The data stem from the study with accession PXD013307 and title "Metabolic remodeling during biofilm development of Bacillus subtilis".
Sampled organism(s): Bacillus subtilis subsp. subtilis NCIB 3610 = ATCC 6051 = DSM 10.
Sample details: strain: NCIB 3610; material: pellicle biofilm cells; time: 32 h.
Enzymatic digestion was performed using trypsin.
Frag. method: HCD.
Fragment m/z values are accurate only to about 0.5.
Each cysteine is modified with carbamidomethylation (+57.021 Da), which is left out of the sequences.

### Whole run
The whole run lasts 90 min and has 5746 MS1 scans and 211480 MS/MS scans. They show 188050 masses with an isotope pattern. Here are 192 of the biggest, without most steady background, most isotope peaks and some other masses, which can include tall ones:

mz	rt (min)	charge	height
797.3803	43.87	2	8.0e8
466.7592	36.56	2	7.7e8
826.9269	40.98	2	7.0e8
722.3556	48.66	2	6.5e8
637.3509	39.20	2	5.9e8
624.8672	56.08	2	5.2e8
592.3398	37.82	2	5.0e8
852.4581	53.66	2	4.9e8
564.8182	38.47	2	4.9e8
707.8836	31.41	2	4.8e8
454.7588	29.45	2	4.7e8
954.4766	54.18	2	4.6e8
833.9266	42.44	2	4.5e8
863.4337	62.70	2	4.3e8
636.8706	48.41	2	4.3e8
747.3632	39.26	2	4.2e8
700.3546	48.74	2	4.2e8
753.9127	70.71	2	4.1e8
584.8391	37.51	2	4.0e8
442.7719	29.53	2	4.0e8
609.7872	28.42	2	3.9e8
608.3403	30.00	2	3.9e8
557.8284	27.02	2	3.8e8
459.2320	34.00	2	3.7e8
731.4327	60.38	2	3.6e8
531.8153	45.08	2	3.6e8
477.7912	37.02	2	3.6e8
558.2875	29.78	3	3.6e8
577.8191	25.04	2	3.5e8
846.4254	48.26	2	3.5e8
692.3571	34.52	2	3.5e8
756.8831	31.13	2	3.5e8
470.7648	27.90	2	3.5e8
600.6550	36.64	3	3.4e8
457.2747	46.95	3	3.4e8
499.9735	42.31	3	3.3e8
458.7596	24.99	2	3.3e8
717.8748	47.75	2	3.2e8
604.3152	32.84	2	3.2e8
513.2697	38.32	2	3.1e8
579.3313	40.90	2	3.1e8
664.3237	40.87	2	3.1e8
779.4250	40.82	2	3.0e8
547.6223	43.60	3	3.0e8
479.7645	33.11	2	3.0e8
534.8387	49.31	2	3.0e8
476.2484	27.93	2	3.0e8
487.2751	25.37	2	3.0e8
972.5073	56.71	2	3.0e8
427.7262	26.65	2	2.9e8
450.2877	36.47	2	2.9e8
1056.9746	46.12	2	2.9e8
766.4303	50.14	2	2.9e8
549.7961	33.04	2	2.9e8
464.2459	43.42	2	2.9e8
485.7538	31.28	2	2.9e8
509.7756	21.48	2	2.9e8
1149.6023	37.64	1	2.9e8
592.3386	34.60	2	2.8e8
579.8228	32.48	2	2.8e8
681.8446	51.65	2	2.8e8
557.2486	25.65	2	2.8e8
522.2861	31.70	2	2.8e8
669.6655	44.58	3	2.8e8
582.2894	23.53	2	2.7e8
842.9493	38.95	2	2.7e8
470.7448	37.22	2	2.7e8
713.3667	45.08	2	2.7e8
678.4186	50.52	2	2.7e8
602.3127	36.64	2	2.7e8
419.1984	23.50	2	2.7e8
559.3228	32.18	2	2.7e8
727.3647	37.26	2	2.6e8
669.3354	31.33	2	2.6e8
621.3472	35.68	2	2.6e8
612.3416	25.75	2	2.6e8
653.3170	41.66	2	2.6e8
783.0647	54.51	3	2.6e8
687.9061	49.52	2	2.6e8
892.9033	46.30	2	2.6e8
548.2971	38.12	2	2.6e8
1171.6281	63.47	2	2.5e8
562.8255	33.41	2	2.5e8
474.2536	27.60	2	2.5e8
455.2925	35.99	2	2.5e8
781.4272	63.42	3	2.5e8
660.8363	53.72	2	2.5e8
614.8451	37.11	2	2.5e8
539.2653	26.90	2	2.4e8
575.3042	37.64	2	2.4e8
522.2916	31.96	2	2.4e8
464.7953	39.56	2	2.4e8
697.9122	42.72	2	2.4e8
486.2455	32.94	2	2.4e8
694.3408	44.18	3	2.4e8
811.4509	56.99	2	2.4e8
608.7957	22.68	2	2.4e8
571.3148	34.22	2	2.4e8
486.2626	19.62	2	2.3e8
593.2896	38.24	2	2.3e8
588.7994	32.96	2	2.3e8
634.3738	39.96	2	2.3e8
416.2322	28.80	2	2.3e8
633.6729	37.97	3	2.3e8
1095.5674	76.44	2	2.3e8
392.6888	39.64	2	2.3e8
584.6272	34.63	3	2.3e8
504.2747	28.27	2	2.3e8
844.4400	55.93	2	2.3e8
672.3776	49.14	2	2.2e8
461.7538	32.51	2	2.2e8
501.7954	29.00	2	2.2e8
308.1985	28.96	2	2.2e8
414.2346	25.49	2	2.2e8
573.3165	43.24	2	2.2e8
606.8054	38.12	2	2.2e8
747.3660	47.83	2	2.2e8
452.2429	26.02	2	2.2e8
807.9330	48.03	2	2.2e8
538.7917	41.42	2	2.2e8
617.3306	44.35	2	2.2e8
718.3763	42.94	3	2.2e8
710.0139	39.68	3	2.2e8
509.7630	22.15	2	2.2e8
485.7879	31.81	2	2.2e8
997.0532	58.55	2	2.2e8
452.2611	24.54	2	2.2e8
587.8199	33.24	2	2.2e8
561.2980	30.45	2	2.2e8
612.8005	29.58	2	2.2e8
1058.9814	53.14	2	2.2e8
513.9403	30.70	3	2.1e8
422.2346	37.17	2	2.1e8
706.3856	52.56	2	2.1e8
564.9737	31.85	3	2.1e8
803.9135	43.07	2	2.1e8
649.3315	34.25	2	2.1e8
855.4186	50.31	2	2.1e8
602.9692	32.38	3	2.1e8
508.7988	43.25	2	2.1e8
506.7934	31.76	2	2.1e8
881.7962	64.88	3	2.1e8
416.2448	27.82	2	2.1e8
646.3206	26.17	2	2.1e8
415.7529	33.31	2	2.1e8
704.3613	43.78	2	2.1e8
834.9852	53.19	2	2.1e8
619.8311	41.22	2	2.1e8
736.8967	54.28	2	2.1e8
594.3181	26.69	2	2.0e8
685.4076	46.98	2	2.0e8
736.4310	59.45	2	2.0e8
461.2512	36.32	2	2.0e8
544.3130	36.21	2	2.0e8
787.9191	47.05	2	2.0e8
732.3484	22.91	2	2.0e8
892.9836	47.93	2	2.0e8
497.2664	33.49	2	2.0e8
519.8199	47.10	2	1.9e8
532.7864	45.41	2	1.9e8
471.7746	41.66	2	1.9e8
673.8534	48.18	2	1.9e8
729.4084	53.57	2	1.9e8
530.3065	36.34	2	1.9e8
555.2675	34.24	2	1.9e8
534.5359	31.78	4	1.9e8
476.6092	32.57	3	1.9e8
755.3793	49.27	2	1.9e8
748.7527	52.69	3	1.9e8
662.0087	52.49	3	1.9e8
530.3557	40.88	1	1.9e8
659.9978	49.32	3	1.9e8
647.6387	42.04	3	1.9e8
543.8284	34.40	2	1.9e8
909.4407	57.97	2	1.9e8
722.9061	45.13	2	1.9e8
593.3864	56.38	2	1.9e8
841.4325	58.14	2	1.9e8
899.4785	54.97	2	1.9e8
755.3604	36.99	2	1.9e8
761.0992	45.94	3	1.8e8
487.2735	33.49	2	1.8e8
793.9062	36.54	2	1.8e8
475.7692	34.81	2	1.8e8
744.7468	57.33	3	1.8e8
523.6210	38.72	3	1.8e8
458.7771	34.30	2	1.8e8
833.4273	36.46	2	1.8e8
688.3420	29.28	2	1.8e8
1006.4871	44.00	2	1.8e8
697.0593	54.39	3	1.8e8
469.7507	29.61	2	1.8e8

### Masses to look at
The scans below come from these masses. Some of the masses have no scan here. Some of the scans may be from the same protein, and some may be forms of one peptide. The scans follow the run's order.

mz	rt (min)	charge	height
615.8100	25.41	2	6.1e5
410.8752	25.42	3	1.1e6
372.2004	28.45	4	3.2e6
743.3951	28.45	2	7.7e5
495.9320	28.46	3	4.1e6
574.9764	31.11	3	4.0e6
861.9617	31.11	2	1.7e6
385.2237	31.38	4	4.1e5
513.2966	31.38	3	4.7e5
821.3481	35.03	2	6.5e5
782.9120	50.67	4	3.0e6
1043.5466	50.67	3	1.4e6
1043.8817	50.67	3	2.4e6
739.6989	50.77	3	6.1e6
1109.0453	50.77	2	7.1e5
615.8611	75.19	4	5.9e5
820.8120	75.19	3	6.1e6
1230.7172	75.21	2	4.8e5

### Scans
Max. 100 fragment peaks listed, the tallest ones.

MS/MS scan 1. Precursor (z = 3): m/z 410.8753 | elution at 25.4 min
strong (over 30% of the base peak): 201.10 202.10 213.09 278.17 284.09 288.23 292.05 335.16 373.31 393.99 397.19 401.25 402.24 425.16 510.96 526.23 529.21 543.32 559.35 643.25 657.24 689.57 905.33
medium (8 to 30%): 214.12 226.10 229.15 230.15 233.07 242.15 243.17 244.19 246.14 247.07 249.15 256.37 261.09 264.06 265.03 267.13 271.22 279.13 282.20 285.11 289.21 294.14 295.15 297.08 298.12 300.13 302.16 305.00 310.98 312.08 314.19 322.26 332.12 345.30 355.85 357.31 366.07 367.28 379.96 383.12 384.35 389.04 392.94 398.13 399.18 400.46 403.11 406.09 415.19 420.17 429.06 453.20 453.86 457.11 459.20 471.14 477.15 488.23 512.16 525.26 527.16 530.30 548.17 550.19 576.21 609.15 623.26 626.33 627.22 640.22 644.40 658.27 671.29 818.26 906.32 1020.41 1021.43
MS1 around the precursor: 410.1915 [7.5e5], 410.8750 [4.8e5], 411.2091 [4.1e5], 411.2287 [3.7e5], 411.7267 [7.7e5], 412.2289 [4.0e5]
Peptide candidates: {"IPDSEYTHIR": "99%"}
Protein: Flavohemoprotein (hmp, P49852)
Fragment assignments:
y(3)++	213.09
y(2)	288.23
a(3)	298.12
y(5)++	345.30
y(9)+++	373.31
y(3)	425.16
y(7)++	453.20
y(8)++	510.96
y(4)	526.23
y(4) M+1	527.16
b(9)++	529.21
y(9)++	559.35
y(6)	818.26
y(7)	905.33
y(7) M+1	906.32
y(8)	1020.41
y(8) M+1	1021.43

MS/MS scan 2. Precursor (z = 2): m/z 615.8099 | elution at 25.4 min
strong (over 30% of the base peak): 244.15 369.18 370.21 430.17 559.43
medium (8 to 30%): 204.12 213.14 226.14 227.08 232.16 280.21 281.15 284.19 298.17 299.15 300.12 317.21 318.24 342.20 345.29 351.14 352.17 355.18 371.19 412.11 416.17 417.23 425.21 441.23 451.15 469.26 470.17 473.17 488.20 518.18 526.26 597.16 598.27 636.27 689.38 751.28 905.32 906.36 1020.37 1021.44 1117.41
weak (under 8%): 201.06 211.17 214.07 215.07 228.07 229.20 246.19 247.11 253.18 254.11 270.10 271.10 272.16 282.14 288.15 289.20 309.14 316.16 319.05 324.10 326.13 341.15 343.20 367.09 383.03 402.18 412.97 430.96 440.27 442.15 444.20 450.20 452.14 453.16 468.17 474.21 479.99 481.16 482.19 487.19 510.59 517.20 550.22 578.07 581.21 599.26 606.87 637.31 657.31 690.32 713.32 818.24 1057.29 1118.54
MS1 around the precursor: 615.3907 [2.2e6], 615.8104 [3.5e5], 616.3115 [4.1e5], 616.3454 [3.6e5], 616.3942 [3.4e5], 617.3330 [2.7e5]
The same neutral mass as scan 1, at another charge and at about the same time. Recurring here: that scan's y(2), y(3), y(4), y(5)++, y(6), y(7), y(8) and y(9)++.
Peptide candidates: {"IPDSEYTHIR": "99%"}
Protein: Flavohemoprotein (hmp, P49852)
Fragment assignments:
b(2)	211.17
y(2)-H2O	270.10
y(2)	288.15
a(3)	298.17
b(3)	326.13
y(5)++	345.29
y(3)	425.21
y(4)	526.26
y(9)++	559.43
y(5)	689.38
y(5) M+1	690.32
y(6)	818.24
y(7)	905.32
y(7) M+1	906.36
y(8)	1020.37
y(8) M+1	1021.44
y(9)	1117.41
y(9) M+1	1118.54

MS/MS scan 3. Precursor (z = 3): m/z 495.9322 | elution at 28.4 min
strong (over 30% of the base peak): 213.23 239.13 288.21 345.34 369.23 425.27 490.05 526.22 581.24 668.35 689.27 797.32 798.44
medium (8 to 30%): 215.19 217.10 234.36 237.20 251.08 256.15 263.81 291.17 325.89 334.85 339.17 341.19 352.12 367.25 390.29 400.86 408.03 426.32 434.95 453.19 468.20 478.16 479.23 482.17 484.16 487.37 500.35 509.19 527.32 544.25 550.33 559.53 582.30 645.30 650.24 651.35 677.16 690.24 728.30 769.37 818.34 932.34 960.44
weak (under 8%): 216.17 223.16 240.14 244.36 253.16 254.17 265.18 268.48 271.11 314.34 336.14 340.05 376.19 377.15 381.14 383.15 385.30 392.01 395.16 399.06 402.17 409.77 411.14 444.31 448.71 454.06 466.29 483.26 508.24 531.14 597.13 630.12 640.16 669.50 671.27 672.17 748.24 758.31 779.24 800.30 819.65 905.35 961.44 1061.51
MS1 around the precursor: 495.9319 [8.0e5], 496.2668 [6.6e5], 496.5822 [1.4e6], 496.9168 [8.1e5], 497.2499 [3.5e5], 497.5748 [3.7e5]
Against scan 2, the neutral mass is about 255.17 Da heavier. Shared peaks include scan 2's y(2), y(3), y(4), y(5), y(5)++, y(6), y(7) and y(9)++. Shifted by that mass: that scan's b(2) to 466.29 (b(4) here), b(3) to 581.24 (b(5) here).
Peptide candidates: {"VRIPDSEYTHIR": "99%"}
Protein: Flavohemoprotein (hmp, P49852)
Fragment assignments:
y(3)++	213.23
b(2)-NH3	239.13
b(2)	256.15
y(4)++	263.81
y(2)-NH3	271.11
y(2)	288.21
b(5)++	291.17
b(6)-H2O++	325.89
b(6)++	334.85
a(3)	341.19
y(5)++	345.34
b(3)	369.23
b(7)-H2O++	390.29
y(6)++	409.77
y(3)	425.27
y(3) M+1	426.32
y(7)++	453.19
b(4)	466.29
parent-H2O+++	490.05
y(4)-H2O	508.24
y(4)	526.22
y(4) M+1	527.32
y(9)++	559.53
b(5)	581.24
b(5) M+1	582.30
b(6)	668.35
b(6) M+1	669.50
y(5)	689.27
y(5) M+1	690.24
b(7)	797.32
b(7) M+1	798.44
y(6)	818.34
y(7)	905.35
b(8)	960.44
b(8) M+1	961.44
b(9)	1061.51

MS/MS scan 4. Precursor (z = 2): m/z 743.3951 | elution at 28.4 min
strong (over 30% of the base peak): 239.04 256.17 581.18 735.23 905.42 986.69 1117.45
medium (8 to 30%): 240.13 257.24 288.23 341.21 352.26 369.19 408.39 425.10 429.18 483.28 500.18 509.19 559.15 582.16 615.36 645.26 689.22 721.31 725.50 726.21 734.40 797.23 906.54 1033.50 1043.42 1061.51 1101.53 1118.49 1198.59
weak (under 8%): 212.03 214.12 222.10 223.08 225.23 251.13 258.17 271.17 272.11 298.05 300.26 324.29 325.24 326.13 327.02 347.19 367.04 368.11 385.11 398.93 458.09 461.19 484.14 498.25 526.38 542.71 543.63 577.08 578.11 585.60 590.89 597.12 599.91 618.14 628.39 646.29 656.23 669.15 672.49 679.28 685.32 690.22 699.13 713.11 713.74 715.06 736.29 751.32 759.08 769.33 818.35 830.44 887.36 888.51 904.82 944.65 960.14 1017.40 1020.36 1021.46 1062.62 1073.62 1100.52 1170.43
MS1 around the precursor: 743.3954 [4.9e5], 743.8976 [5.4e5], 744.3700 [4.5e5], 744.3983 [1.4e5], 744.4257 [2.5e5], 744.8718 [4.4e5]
The same neutral mass as scan 3, at another charge and at about the same time. The peaks in common include that scan's b(9), y(2), y(3), y(4), y(5), y(6), y(7) and y(9)++.
Peptide candidates: {"VRIPDSEYTHIR": "99%"}
Protein: Flavohemoprotein (hmp, P49852)
Fragment assignments:
b(2)-NH3	239.04
b(2)	256.17
y(2)-NH3	271.17
y(2)	288.23
a(3)	341.21
b(3)-NH3	352.26
b(3)	369.19
y(3)	425.10
y(4)-NH3	509.19
y(4)	526.38
y(9)++	559.15
b(5)	581.18
b(5) M+1	582.16
y(5)	689.22
y(5) M+1	690.22
parent-H2O++	734.40
parent-NH3++	735.23
b(7)	797.23
y(6)	818.35
y(7)-H2O	887.36
y(7)	905.42
y(7) M+1	906.54
y(8)	1020.36
a(9)	1033.50
b(9)-H2O	1043.42
b(9)	1061.51
b(9) M+1	1062.62
y(9)-NH3	1100.52
y(9)	1117.45
y(9) M+1	1118.49
b(10)	1198.59

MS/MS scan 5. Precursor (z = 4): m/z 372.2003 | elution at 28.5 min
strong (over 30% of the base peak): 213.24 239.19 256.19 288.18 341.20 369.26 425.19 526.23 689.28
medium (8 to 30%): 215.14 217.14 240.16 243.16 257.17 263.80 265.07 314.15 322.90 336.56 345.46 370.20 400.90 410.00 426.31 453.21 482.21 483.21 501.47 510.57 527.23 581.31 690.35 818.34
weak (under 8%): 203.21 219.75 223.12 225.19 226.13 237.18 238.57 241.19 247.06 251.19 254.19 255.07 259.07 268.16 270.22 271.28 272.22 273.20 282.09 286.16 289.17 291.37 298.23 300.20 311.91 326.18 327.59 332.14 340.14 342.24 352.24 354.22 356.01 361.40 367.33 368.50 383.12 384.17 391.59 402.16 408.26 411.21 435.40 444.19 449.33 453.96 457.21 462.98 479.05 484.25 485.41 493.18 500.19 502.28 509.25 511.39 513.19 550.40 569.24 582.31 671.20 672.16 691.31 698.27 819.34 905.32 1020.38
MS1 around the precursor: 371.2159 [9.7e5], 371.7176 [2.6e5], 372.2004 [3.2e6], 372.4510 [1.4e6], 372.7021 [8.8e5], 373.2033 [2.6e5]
Same neutral mass as scan 3, in a different charge state and at about the same time. Recurring here: scan 3's y(3)++, y(4), y(4)++, y(5), y(5)++, y(6), y(6)++ and y(7)++.
Peptide candidates: {"VRIPDSEYTHIR": "99%"}
Protein: Flavohemoprotein (hmp, P49852)
Fragment assignments:
y(3)++	213.24
b(2)	256.19
y(4)++	263.80
y(2)	288.18
a(3)	341.20
y(5)++	345.46
b(3)-NH3	352.24
b(3)	369.26
b(3) M+1	370.20
y(3)-NH3	408.26
y(6)++	410.00
y(3)	425.19
y(7)++	453.21
y(8)++	510.57
y(4)	526.23
y(4) M+1	527.23
b(5)	581.31
b(5) M+1	582.31
y(5)	689.28
y(5) M+1	690.35
y(6)	818.34
y(6) M+1	819.34
y(8)	1020.38

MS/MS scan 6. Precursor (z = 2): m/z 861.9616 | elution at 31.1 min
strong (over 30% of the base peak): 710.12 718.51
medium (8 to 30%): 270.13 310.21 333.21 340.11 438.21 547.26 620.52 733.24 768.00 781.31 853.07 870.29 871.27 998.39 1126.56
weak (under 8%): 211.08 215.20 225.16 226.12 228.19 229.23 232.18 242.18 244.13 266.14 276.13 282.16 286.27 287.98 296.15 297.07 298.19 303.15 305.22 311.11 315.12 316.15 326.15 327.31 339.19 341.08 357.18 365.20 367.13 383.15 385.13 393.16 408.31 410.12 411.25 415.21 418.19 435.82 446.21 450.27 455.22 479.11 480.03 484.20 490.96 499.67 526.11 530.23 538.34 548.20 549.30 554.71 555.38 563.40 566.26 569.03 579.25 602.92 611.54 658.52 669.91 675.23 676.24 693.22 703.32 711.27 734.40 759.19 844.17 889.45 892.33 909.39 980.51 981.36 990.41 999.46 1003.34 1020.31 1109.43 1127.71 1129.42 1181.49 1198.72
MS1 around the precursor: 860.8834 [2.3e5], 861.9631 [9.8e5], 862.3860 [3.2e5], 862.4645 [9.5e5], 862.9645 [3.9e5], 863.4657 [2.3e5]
Peptide candidates: {"STVPVLQQHGETITGR": "99%"}
Protein: Flavohemoprotein (hmp, P49852)
Fragment assignments:
y(2)	232.18
b(3)-H2O	270.13
b(3)	287.98
y(3)-H2O	315.12
y(3)	333.21
a(4)	357.18
b(4)-H2O	367.13
b(4)	385.13
y(4)	446.21
b(5)	484.20
y(5)-NH3	530.23
y(5)	547.26
y(5) M+1	548.20
b(6)-H2O	579.25
y(11)++	620.52
y(13)++	718.51
y(7)	733.24
y(7) M+1	734.40
y(14)++	768.00
parent-H2O++	853.07
y(8)	870.29
y(8) M+1	871.27
b(9)	990.41
y(9)	998.39
y(9) M+1	999.46
y(10)	1126.56
y(10) M+1	1127.71

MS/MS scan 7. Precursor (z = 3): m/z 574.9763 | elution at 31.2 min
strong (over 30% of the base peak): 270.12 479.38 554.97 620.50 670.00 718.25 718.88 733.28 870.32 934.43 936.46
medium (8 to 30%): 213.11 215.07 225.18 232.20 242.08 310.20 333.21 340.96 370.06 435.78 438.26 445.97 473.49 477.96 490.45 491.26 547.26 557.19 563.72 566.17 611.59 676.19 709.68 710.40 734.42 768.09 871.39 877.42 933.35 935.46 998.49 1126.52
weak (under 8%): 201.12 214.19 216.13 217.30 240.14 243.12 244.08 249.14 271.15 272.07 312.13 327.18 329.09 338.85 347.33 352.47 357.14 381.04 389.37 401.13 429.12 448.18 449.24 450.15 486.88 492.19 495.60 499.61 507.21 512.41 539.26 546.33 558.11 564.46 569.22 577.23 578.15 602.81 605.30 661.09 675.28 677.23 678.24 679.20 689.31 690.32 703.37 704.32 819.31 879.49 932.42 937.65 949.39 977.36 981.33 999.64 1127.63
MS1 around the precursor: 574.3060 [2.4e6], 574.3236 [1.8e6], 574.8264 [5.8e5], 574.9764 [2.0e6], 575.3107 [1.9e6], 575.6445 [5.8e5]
Same neutral mass as scan 6, at another charge and at about the same time. Shared peaks include scan 6's y(5), y(7), y(8), y(9), y(10), y(11)++, y(13)++ and y(14)++.
Peptide candidates: {"STVPVLQQHGETITGR": "99%"}
Protein: Flavohemoprotein (hmp, P49852)
Fragment assignments:
y(2)-NH3	215.07
y(2)	232.20
b(3)-H2O	270.12
y(3)	333.21
y(8)++	435.78
y(13)+++	479.38
y(5)	547.26
y(10)++	563.72
y(11)++	620.50
y(12)++	670.00
y(6)	676.19
y(13)++	718.25
y(7)	733.28
y(7) M+1	734.42
y(14)++	768.09
y(8)	870.32
y(8) M+1	871.39
y(9)	998.49
y(9) M+1	999.64
y(10)	1126.52
y(10) M+1	1127.63

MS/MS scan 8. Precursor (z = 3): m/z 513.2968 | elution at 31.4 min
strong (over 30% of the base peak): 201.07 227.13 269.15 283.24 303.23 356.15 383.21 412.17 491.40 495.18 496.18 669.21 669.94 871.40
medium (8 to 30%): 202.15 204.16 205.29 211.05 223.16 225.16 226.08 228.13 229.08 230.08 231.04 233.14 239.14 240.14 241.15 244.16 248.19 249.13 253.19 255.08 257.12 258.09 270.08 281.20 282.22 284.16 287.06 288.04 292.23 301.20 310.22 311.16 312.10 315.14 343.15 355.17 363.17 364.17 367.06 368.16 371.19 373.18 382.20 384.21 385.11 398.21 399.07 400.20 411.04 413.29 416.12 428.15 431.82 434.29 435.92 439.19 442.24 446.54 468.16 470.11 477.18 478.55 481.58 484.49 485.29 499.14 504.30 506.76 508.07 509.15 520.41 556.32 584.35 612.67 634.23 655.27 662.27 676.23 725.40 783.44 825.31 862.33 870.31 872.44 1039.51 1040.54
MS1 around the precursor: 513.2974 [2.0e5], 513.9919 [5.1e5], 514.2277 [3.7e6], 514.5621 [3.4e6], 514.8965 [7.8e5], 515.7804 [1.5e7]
Peptide candidates: {"SIGIKPEHYPIVGK": "99%"}
Protein: Flavohemoprotein (hmp, P49852)
Fragment assignments:
b(2)	201.07
y(2)	204.16
b(3)	258.09
y(3)	303.23
b(7)++	363.17
b(4)	371.19
y(4)	416.12
b(8)++	431.82
y(5)-H2O	495.18
y(9)++	520.41
y(10)++	584.35
y(12)++	669.21
y(6)	676.23
b(7)	725.40
b(8)	862.33
y(9)	1039.51
y(9) M+1	1040.54

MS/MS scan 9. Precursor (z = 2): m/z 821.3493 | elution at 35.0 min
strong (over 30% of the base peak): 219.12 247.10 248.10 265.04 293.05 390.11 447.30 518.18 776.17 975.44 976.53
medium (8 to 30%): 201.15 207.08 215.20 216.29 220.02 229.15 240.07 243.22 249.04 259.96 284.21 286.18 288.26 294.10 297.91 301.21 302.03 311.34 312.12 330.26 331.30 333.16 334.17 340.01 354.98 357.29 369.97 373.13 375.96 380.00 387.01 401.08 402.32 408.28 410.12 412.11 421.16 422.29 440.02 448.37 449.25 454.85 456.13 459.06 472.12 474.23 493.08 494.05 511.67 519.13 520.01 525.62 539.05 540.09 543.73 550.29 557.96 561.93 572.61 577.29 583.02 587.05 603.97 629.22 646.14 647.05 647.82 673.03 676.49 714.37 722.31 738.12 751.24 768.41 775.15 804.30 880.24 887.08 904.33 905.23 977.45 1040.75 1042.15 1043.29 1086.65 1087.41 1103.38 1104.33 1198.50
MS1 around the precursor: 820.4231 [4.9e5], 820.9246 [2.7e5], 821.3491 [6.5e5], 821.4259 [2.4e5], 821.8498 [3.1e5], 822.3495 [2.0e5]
Peptide candidates: {"DMYEQAEEQAGGWK": "99%"}
Protein: Flavohemoprotein (hmp, P49852)
Fragment assignments:
a(2)	219.12
b(2)-H2O	229.15
b(2)	247.10
y(2)	333.16
y(3)	390.11
b(3)	410.12
y(4)	447.30
y(5)	518.18
y(5) M+1	519.13
b(4)	539.05
y(6)	646.14
b(6)	738.12
y(7)	775.15
y(8)	904.33
y(9)	975.44
y(10)	1103.38

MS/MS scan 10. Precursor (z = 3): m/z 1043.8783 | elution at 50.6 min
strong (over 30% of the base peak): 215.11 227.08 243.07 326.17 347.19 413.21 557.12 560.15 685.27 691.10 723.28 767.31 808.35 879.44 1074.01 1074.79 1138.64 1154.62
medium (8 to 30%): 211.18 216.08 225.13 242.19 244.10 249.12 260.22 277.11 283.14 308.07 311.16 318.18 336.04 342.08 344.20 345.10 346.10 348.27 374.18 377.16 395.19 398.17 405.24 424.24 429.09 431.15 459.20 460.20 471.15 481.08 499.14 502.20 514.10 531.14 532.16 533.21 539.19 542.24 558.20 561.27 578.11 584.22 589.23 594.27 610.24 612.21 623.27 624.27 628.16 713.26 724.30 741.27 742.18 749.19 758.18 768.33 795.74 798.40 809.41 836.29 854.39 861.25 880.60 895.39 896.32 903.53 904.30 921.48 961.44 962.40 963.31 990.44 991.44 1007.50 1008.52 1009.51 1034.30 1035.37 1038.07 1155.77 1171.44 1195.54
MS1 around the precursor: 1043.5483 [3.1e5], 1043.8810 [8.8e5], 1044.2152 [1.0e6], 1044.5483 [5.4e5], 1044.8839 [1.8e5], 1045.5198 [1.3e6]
Peptide candidates: {"EITSFYLKPEDSKPLPEFQAGQYISIK as its M+1 isotope": "75%"}
Protein: Flavohemoprotein (hmp, P49852), if the peptide is right
Fragment assignments:
a(2)	215.11
b(2)	243.07
y(2)	260.22
b(3)	344.20
y(3)	347.19
b(4)	431.15
y(4)	460.20
y(5)	623.27
y(12)++	691.10
a(6)	713.26
b(6)-H2O	723.28
b(6)-H2O M+1	724.30
b(6)	741.27
b(6) M+1	742.18
y(7)	808.35
y(7) M+1	809.41
b(7)	854.39
y(8)	879.44
y(8) M+1	880.60
y(16)++	903.53
y(9)-NH3	990.44
y(9)-NH3 M+1	991.44
y(9)	1007.50
y(19)++	1074.01
y(10)	1154.62
y(10) M+1	1155.77

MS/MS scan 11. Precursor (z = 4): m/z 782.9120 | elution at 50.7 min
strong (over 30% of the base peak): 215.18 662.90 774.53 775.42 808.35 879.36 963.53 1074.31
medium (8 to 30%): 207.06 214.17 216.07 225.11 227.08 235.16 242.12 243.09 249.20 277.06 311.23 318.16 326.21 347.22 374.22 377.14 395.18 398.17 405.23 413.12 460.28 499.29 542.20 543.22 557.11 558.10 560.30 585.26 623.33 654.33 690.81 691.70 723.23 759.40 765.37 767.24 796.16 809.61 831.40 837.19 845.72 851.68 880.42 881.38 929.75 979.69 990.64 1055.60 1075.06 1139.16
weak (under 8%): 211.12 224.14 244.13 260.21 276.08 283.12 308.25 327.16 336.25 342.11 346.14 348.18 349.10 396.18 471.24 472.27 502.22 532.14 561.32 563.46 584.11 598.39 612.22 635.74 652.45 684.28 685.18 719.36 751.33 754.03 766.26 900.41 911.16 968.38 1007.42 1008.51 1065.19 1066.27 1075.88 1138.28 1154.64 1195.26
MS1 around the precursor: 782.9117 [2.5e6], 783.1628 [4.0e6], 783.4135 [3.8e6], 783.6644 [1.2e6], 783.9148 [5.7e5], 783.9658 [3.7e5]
Peptide candidates: {"EITSFYLKPEDSKPLPEFQAGQYISIK": "99%"}
Protein: Flavohemoprotein (hmp, P49852)
Fragment assignments:
a(2)	215.18
b(2)-H2O	225.11
y(2)-H2O	242.12
b(2)	243.09
y(2)	260.21
b(3)-H2O	326.21
y(3)	347.22
b(4)-H2O	413.12
y(4)	460.28
b(5)-H2O	560.30
y(5)	623.33
y(12)++	690.81
y(6)	751.33
b(20)+++	774.53
y(14)++	796.16
y(7)	808.35
b(14)-H2O++	809.61
y(8)	879.36
y(9)	1007.42
y(19)++	1074.31
y(20)++	1138.28
y(10)	1154.64

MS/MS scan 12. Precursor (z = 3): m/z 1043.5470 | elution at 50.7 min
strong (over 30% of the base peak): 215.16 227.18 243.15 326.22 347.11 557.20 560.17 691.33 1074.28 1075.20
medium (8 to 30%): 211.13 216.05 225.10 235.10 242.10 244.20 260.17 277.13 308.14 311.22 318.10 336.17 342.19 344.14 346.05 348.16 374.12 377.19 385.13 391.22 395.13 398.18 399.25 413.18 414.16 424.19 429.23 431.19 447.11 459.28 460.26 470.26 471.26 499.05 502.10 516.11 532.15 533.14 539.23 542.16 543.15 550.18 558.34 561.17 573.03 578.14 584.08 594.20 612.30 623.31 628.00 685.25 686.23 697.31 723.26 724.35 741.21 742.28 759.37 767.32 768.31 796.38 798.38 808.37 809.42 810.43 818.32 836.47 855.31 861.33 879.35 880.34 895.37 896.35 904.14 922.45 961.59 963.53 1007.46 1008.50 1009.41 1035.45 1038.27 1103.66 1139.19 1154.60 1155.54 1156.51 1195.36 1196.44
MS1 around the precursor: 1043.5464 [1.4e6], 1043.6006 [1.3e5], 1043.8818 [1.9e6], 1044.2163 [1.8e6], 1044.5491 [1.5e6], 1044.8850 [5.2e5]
Same neutral mass as scan 11, at another charge and at about the same time. Shared peaks include that scan's y(3), y(4), y(5), y(7), y(8), y(9), y(10) and y(19)++.
Peptide candidates: {"EITSFYLKPEDSKPLPEFQAGQYISIK": "99%"}
Protein: Flavohemoprotein (hmp, P49852)
Fragment assignments:
a(2)	215.16
y(2)-H2O	242.10
b(2)	243.15
y(2)	260.17
b(3)	344.14
y(3)	347.11
b(4)	431.19
y(4)	460.26
b(5)-H2O	560.17
b(5)	578.14
y(5)	623.31
b(6)-H2O	723.26
b(6)-H2O M+1	724.35
b(6)	741.21
b(6) M+1	742.28
y(7)	808.37
b(14)++	818.32
y(8)-H2O	861.33
y(8)	879.35
y(8) M+1	880.34
y(9)	1007.46
y(19)++	1074.28
y(10)	1154.60

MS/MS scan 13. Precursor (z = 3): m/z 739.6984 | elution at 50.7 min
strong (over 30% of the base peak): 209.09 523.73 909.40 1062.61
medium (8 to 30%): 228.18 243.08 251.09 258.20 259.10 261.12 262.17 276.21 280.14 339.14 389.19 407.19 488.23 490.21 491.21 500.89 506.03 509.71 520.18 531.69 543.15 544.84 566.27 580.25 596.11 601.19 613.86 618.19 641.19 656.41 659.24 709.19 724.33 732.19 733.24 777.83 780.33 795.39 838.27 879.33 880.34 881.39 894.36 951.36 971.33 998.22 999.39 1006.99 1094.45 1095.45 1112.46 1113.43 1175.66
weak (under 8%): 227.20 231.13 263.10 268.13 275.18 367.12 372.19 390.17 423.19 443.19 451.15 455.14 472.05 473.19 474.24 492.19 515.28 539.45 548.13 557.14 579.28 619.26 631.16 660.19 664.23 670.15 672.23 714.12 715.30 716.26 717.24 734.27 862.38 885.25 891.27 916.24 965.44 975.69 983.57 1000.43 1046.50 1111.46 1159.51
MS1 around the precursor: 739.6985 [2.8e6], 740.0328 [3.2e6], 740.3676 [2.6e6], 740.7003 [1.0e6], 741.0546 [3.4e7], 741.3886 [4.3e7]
Peptide candidates: {"MFQDHPELLNIFNQTNQK": "99%"}
Protein: Flavohemoprotein (hmp, P49852)
Fragment assignments:
a(2)	251.09
b(2)-H2O	261.12
y(2)	275.18
y(3)-NH3	372.19
y(3)	389.19
b(3)	407.19
b(7)++	443.19
y(4)	490.21
y(5)-NH3 or y(10)-H2O++	601.19
y(5)	618.19
b(5)-H2O or y(16)-H2O+++	641.19
b(5)	659.24
y(6)-NH3	715.30
y(6)	732.19
y(13)++	780.33
y(7)-NH3	862.38
y(7)	879.33
b(7)	885.25
b(8)	998.22
b(9)	1111.46

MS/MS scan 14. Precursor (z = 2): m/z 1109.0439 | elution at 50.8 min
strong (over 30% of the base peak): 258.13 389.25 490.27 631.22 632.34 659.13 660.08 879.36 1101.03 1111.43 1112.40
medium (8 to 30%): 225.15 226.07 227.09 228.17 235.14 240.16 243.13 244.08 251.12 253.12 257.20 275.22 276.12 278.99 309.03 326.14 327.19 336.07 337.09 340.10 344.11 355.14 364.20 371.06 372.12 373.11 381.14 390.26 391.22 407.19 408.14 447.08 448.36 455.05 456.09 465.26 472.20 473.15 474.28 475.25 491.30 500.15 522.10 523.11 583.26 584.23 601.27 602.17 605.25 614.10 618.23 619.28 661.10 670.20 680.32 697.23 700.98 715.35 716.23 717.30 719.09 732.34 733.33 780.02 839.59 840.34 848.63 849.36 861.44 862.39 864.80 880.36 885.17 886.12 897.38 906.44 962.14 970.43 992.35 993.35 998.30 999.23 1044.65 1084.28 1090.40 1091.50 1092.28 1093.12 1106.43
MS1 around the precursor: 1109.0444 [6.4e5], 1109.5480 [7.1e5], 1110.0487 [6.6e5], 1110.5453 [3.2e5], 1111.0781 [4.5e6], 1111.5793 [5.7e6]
The same neutral mass as scan 13, in a different charge state and at about the same time. Shared peaks include scan 13's b(9), y(2), y(3), y(4), y(5), y(6), y(7) and y(13)++.
Peptide candidates: {"MFQDHPELLNIFNQTNQK": "99%"}
Protein: Flavohemoprotein (hmp, P49852)
Fragment assignments:
a(2)	251.12
y(2)	275.22
b(2)	278.99
y(3)-NH3	372.12
y(3)	389.25
y(3) M+1	390.26
b(3)	407.19
y(4)-H2O	472.20
y(4)-NH3	473.15
y(4)	490.27
y(4) M+1	491.30
b(4)	522.10
b(4) M+1	523.11
y(5)	618.23
a(5)	631.22
b(5)	659.13
b(5) M+1	660.08
y(6)	732.34
y(6) M+1	733.33
y(13)++	780.02
y(7)	879.36
y(8)	992.35
b(8)	998.30
b(8) M+1	999.23
y(9)	1106.43
b(9)	1111.43

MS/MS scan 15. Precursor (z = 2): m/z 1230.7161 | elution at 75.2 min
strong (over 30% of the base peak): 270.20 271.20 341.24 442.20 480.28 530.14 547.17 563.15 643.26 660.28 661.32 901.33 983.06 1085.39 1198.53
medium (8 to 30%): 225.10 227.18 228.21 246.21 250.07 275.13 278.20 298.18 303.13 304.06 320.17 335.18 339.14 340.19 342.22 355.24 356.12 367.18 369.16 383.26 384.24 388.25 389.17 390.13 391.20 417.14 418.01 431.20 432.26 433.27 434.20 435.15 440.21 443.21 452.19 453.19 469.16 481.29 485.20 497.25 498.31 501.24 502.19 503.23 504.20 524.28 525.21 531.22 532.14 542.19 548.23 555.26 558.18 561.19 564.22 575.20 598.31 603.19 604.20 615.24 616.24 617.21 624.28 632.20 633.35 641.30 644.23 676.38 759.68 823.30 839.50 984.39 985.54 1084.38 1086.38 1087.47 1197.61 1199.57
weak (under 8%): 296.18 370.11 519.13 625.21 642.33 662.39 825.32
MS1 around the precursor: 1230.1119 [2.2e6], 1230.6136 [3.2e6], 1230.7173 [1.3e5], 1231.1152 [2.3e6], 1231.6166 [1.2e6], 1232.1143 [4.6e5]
Peptide candidates: {"TALANAVIAAAANIDQLGNIIPVVK": "90%"}
Protein: Flavohemoprotein (hmp, P49852)
Fragment assignments:
y(2)-H2O	228.21
y(2)	246.21
b(4)-H2O	339.14
y(4)	442.20
b(6)-H2O	524.28
b(6)-NH3	525.21
b(6)	542.19
y(5)	555.26
b(7)-NH3	624.28
b(7)	641.30
b(9)	825.32
y(8)	839.50

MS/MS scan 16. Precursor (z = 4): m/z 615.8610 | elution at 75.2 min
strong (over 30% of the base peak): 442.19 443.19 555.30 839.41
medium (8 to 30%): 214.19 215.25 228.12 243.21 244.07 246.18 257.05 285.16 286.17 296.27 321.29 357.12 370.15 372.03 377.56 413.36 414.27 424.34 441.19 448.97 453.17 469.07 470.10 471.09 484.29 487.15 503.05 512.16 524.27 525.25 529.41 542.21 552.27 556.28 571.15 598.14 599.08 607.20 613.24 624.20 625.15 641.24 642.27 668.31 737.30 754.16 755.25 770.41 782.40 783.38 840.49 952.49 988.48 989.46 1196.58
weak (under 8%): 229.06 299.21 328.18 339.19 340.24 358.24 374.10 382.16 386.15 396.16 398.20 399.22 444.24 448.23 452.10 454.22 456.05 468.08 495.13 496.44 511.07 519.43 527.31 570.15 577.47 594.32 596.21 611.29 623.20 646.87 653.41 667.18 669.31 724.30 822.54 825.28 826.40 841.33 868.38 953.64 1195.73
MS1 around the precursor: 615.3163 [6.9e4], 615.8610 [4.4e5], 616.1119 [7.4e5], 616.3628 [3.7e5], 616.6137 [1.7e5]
The same neutral mass as scan 15, at another charge and at about the same time. Shared peaks include scan 15's b(6), b(7), b(9), y(2), y(4), y(5) and y(8).
Peptide candidates: {"TALANAVIAAAANIDQLGNIIPVVK": "99%"}
Protein: Flavohemoprotein (hmp, P49852)
Fragment assignments:
y(2)-H2O	228.12
y(2)	246.18
y(3)-NH3	328.18
b(4)-H2O	339.19
b(4)	357.12
y(4)	442.19
y(4) M+1	443.19
b(5)-H2O	453.17
b(5)	471.09
b(6)	542.21
y(5)	555.30
y(5) M+1	556.28
a(7)	613.24
b(7)-H2O	623.20
b(7)-NH3 or b(14)-H2O++	624.20
b(7)	641.24
y(6)	668.31
b(8)-NH3	737.30
y(7)	782.40
b(9)	825.28
y(8)	839.41
y(8) M+1	840.49
y(9)	952.49
y(11)	1195.73

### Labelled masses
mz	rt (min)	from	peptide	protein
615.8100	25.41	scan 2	IPDSEYTHIR	hmp
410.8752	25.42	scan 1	IPDSEYTHIR	hmp
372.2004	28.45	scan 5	VRIPDSEYTHIR	hmp
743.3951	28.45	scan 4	VRIPDSEYTHIR	hmp
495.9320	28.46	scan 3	VRIPDSEYTHIR	hmp
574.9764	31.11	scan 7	STVPVLQQHGETITGR	hmp
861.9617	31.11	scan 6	STVPVLQQHGETITGR	hmp
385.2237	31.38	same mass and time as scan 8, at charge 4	SIGIKPEHYPIVGK	hmp
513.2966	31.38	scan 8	SIGIKPEHYPIVGK	hmp
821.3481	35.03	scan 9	DMYEQAEEQAGGWK	hmp
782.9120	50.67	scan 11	EITSFYLKPEDSKPLPEFQAGQYISIK	hmp
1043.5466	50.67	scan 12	EITSFYLKPEDSKPLPEFQAGQYISIK	hmp
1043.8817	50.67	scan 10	EITSFYLKPEDSKPLPEFQAGQYISIK as its M+1 isotope (uncertain)	hmp, if the peptide is right
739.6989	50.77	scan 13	MFQDHPELLNIFNQTNQK	hmp
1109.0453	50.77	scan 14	MFQDHPELLNIFNQTNQK	hmp
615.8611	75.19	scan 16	TALANAVIAAAANIDQLGNIIPVVK	hmp
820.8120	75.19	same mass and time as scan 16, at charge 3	TALANAVIAAAANIDQLGNIIPVVK	hmp
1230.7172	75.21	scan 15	TALANAVIAAAANIDQLGNIIPVVK	hmp

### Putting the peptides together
- Scans 1, 2, 3, 4, 5, 6, 7, 8, 9, 11, 12, 13, 14, 15 and 16: 8 peptides of Flavohemoprotein (hmp, P49852). These scans cover residues 12-27, 32-49, 55-79, 87-100, 139-152 and 168-206 of its 399 residues. Scan 10 may belong here too.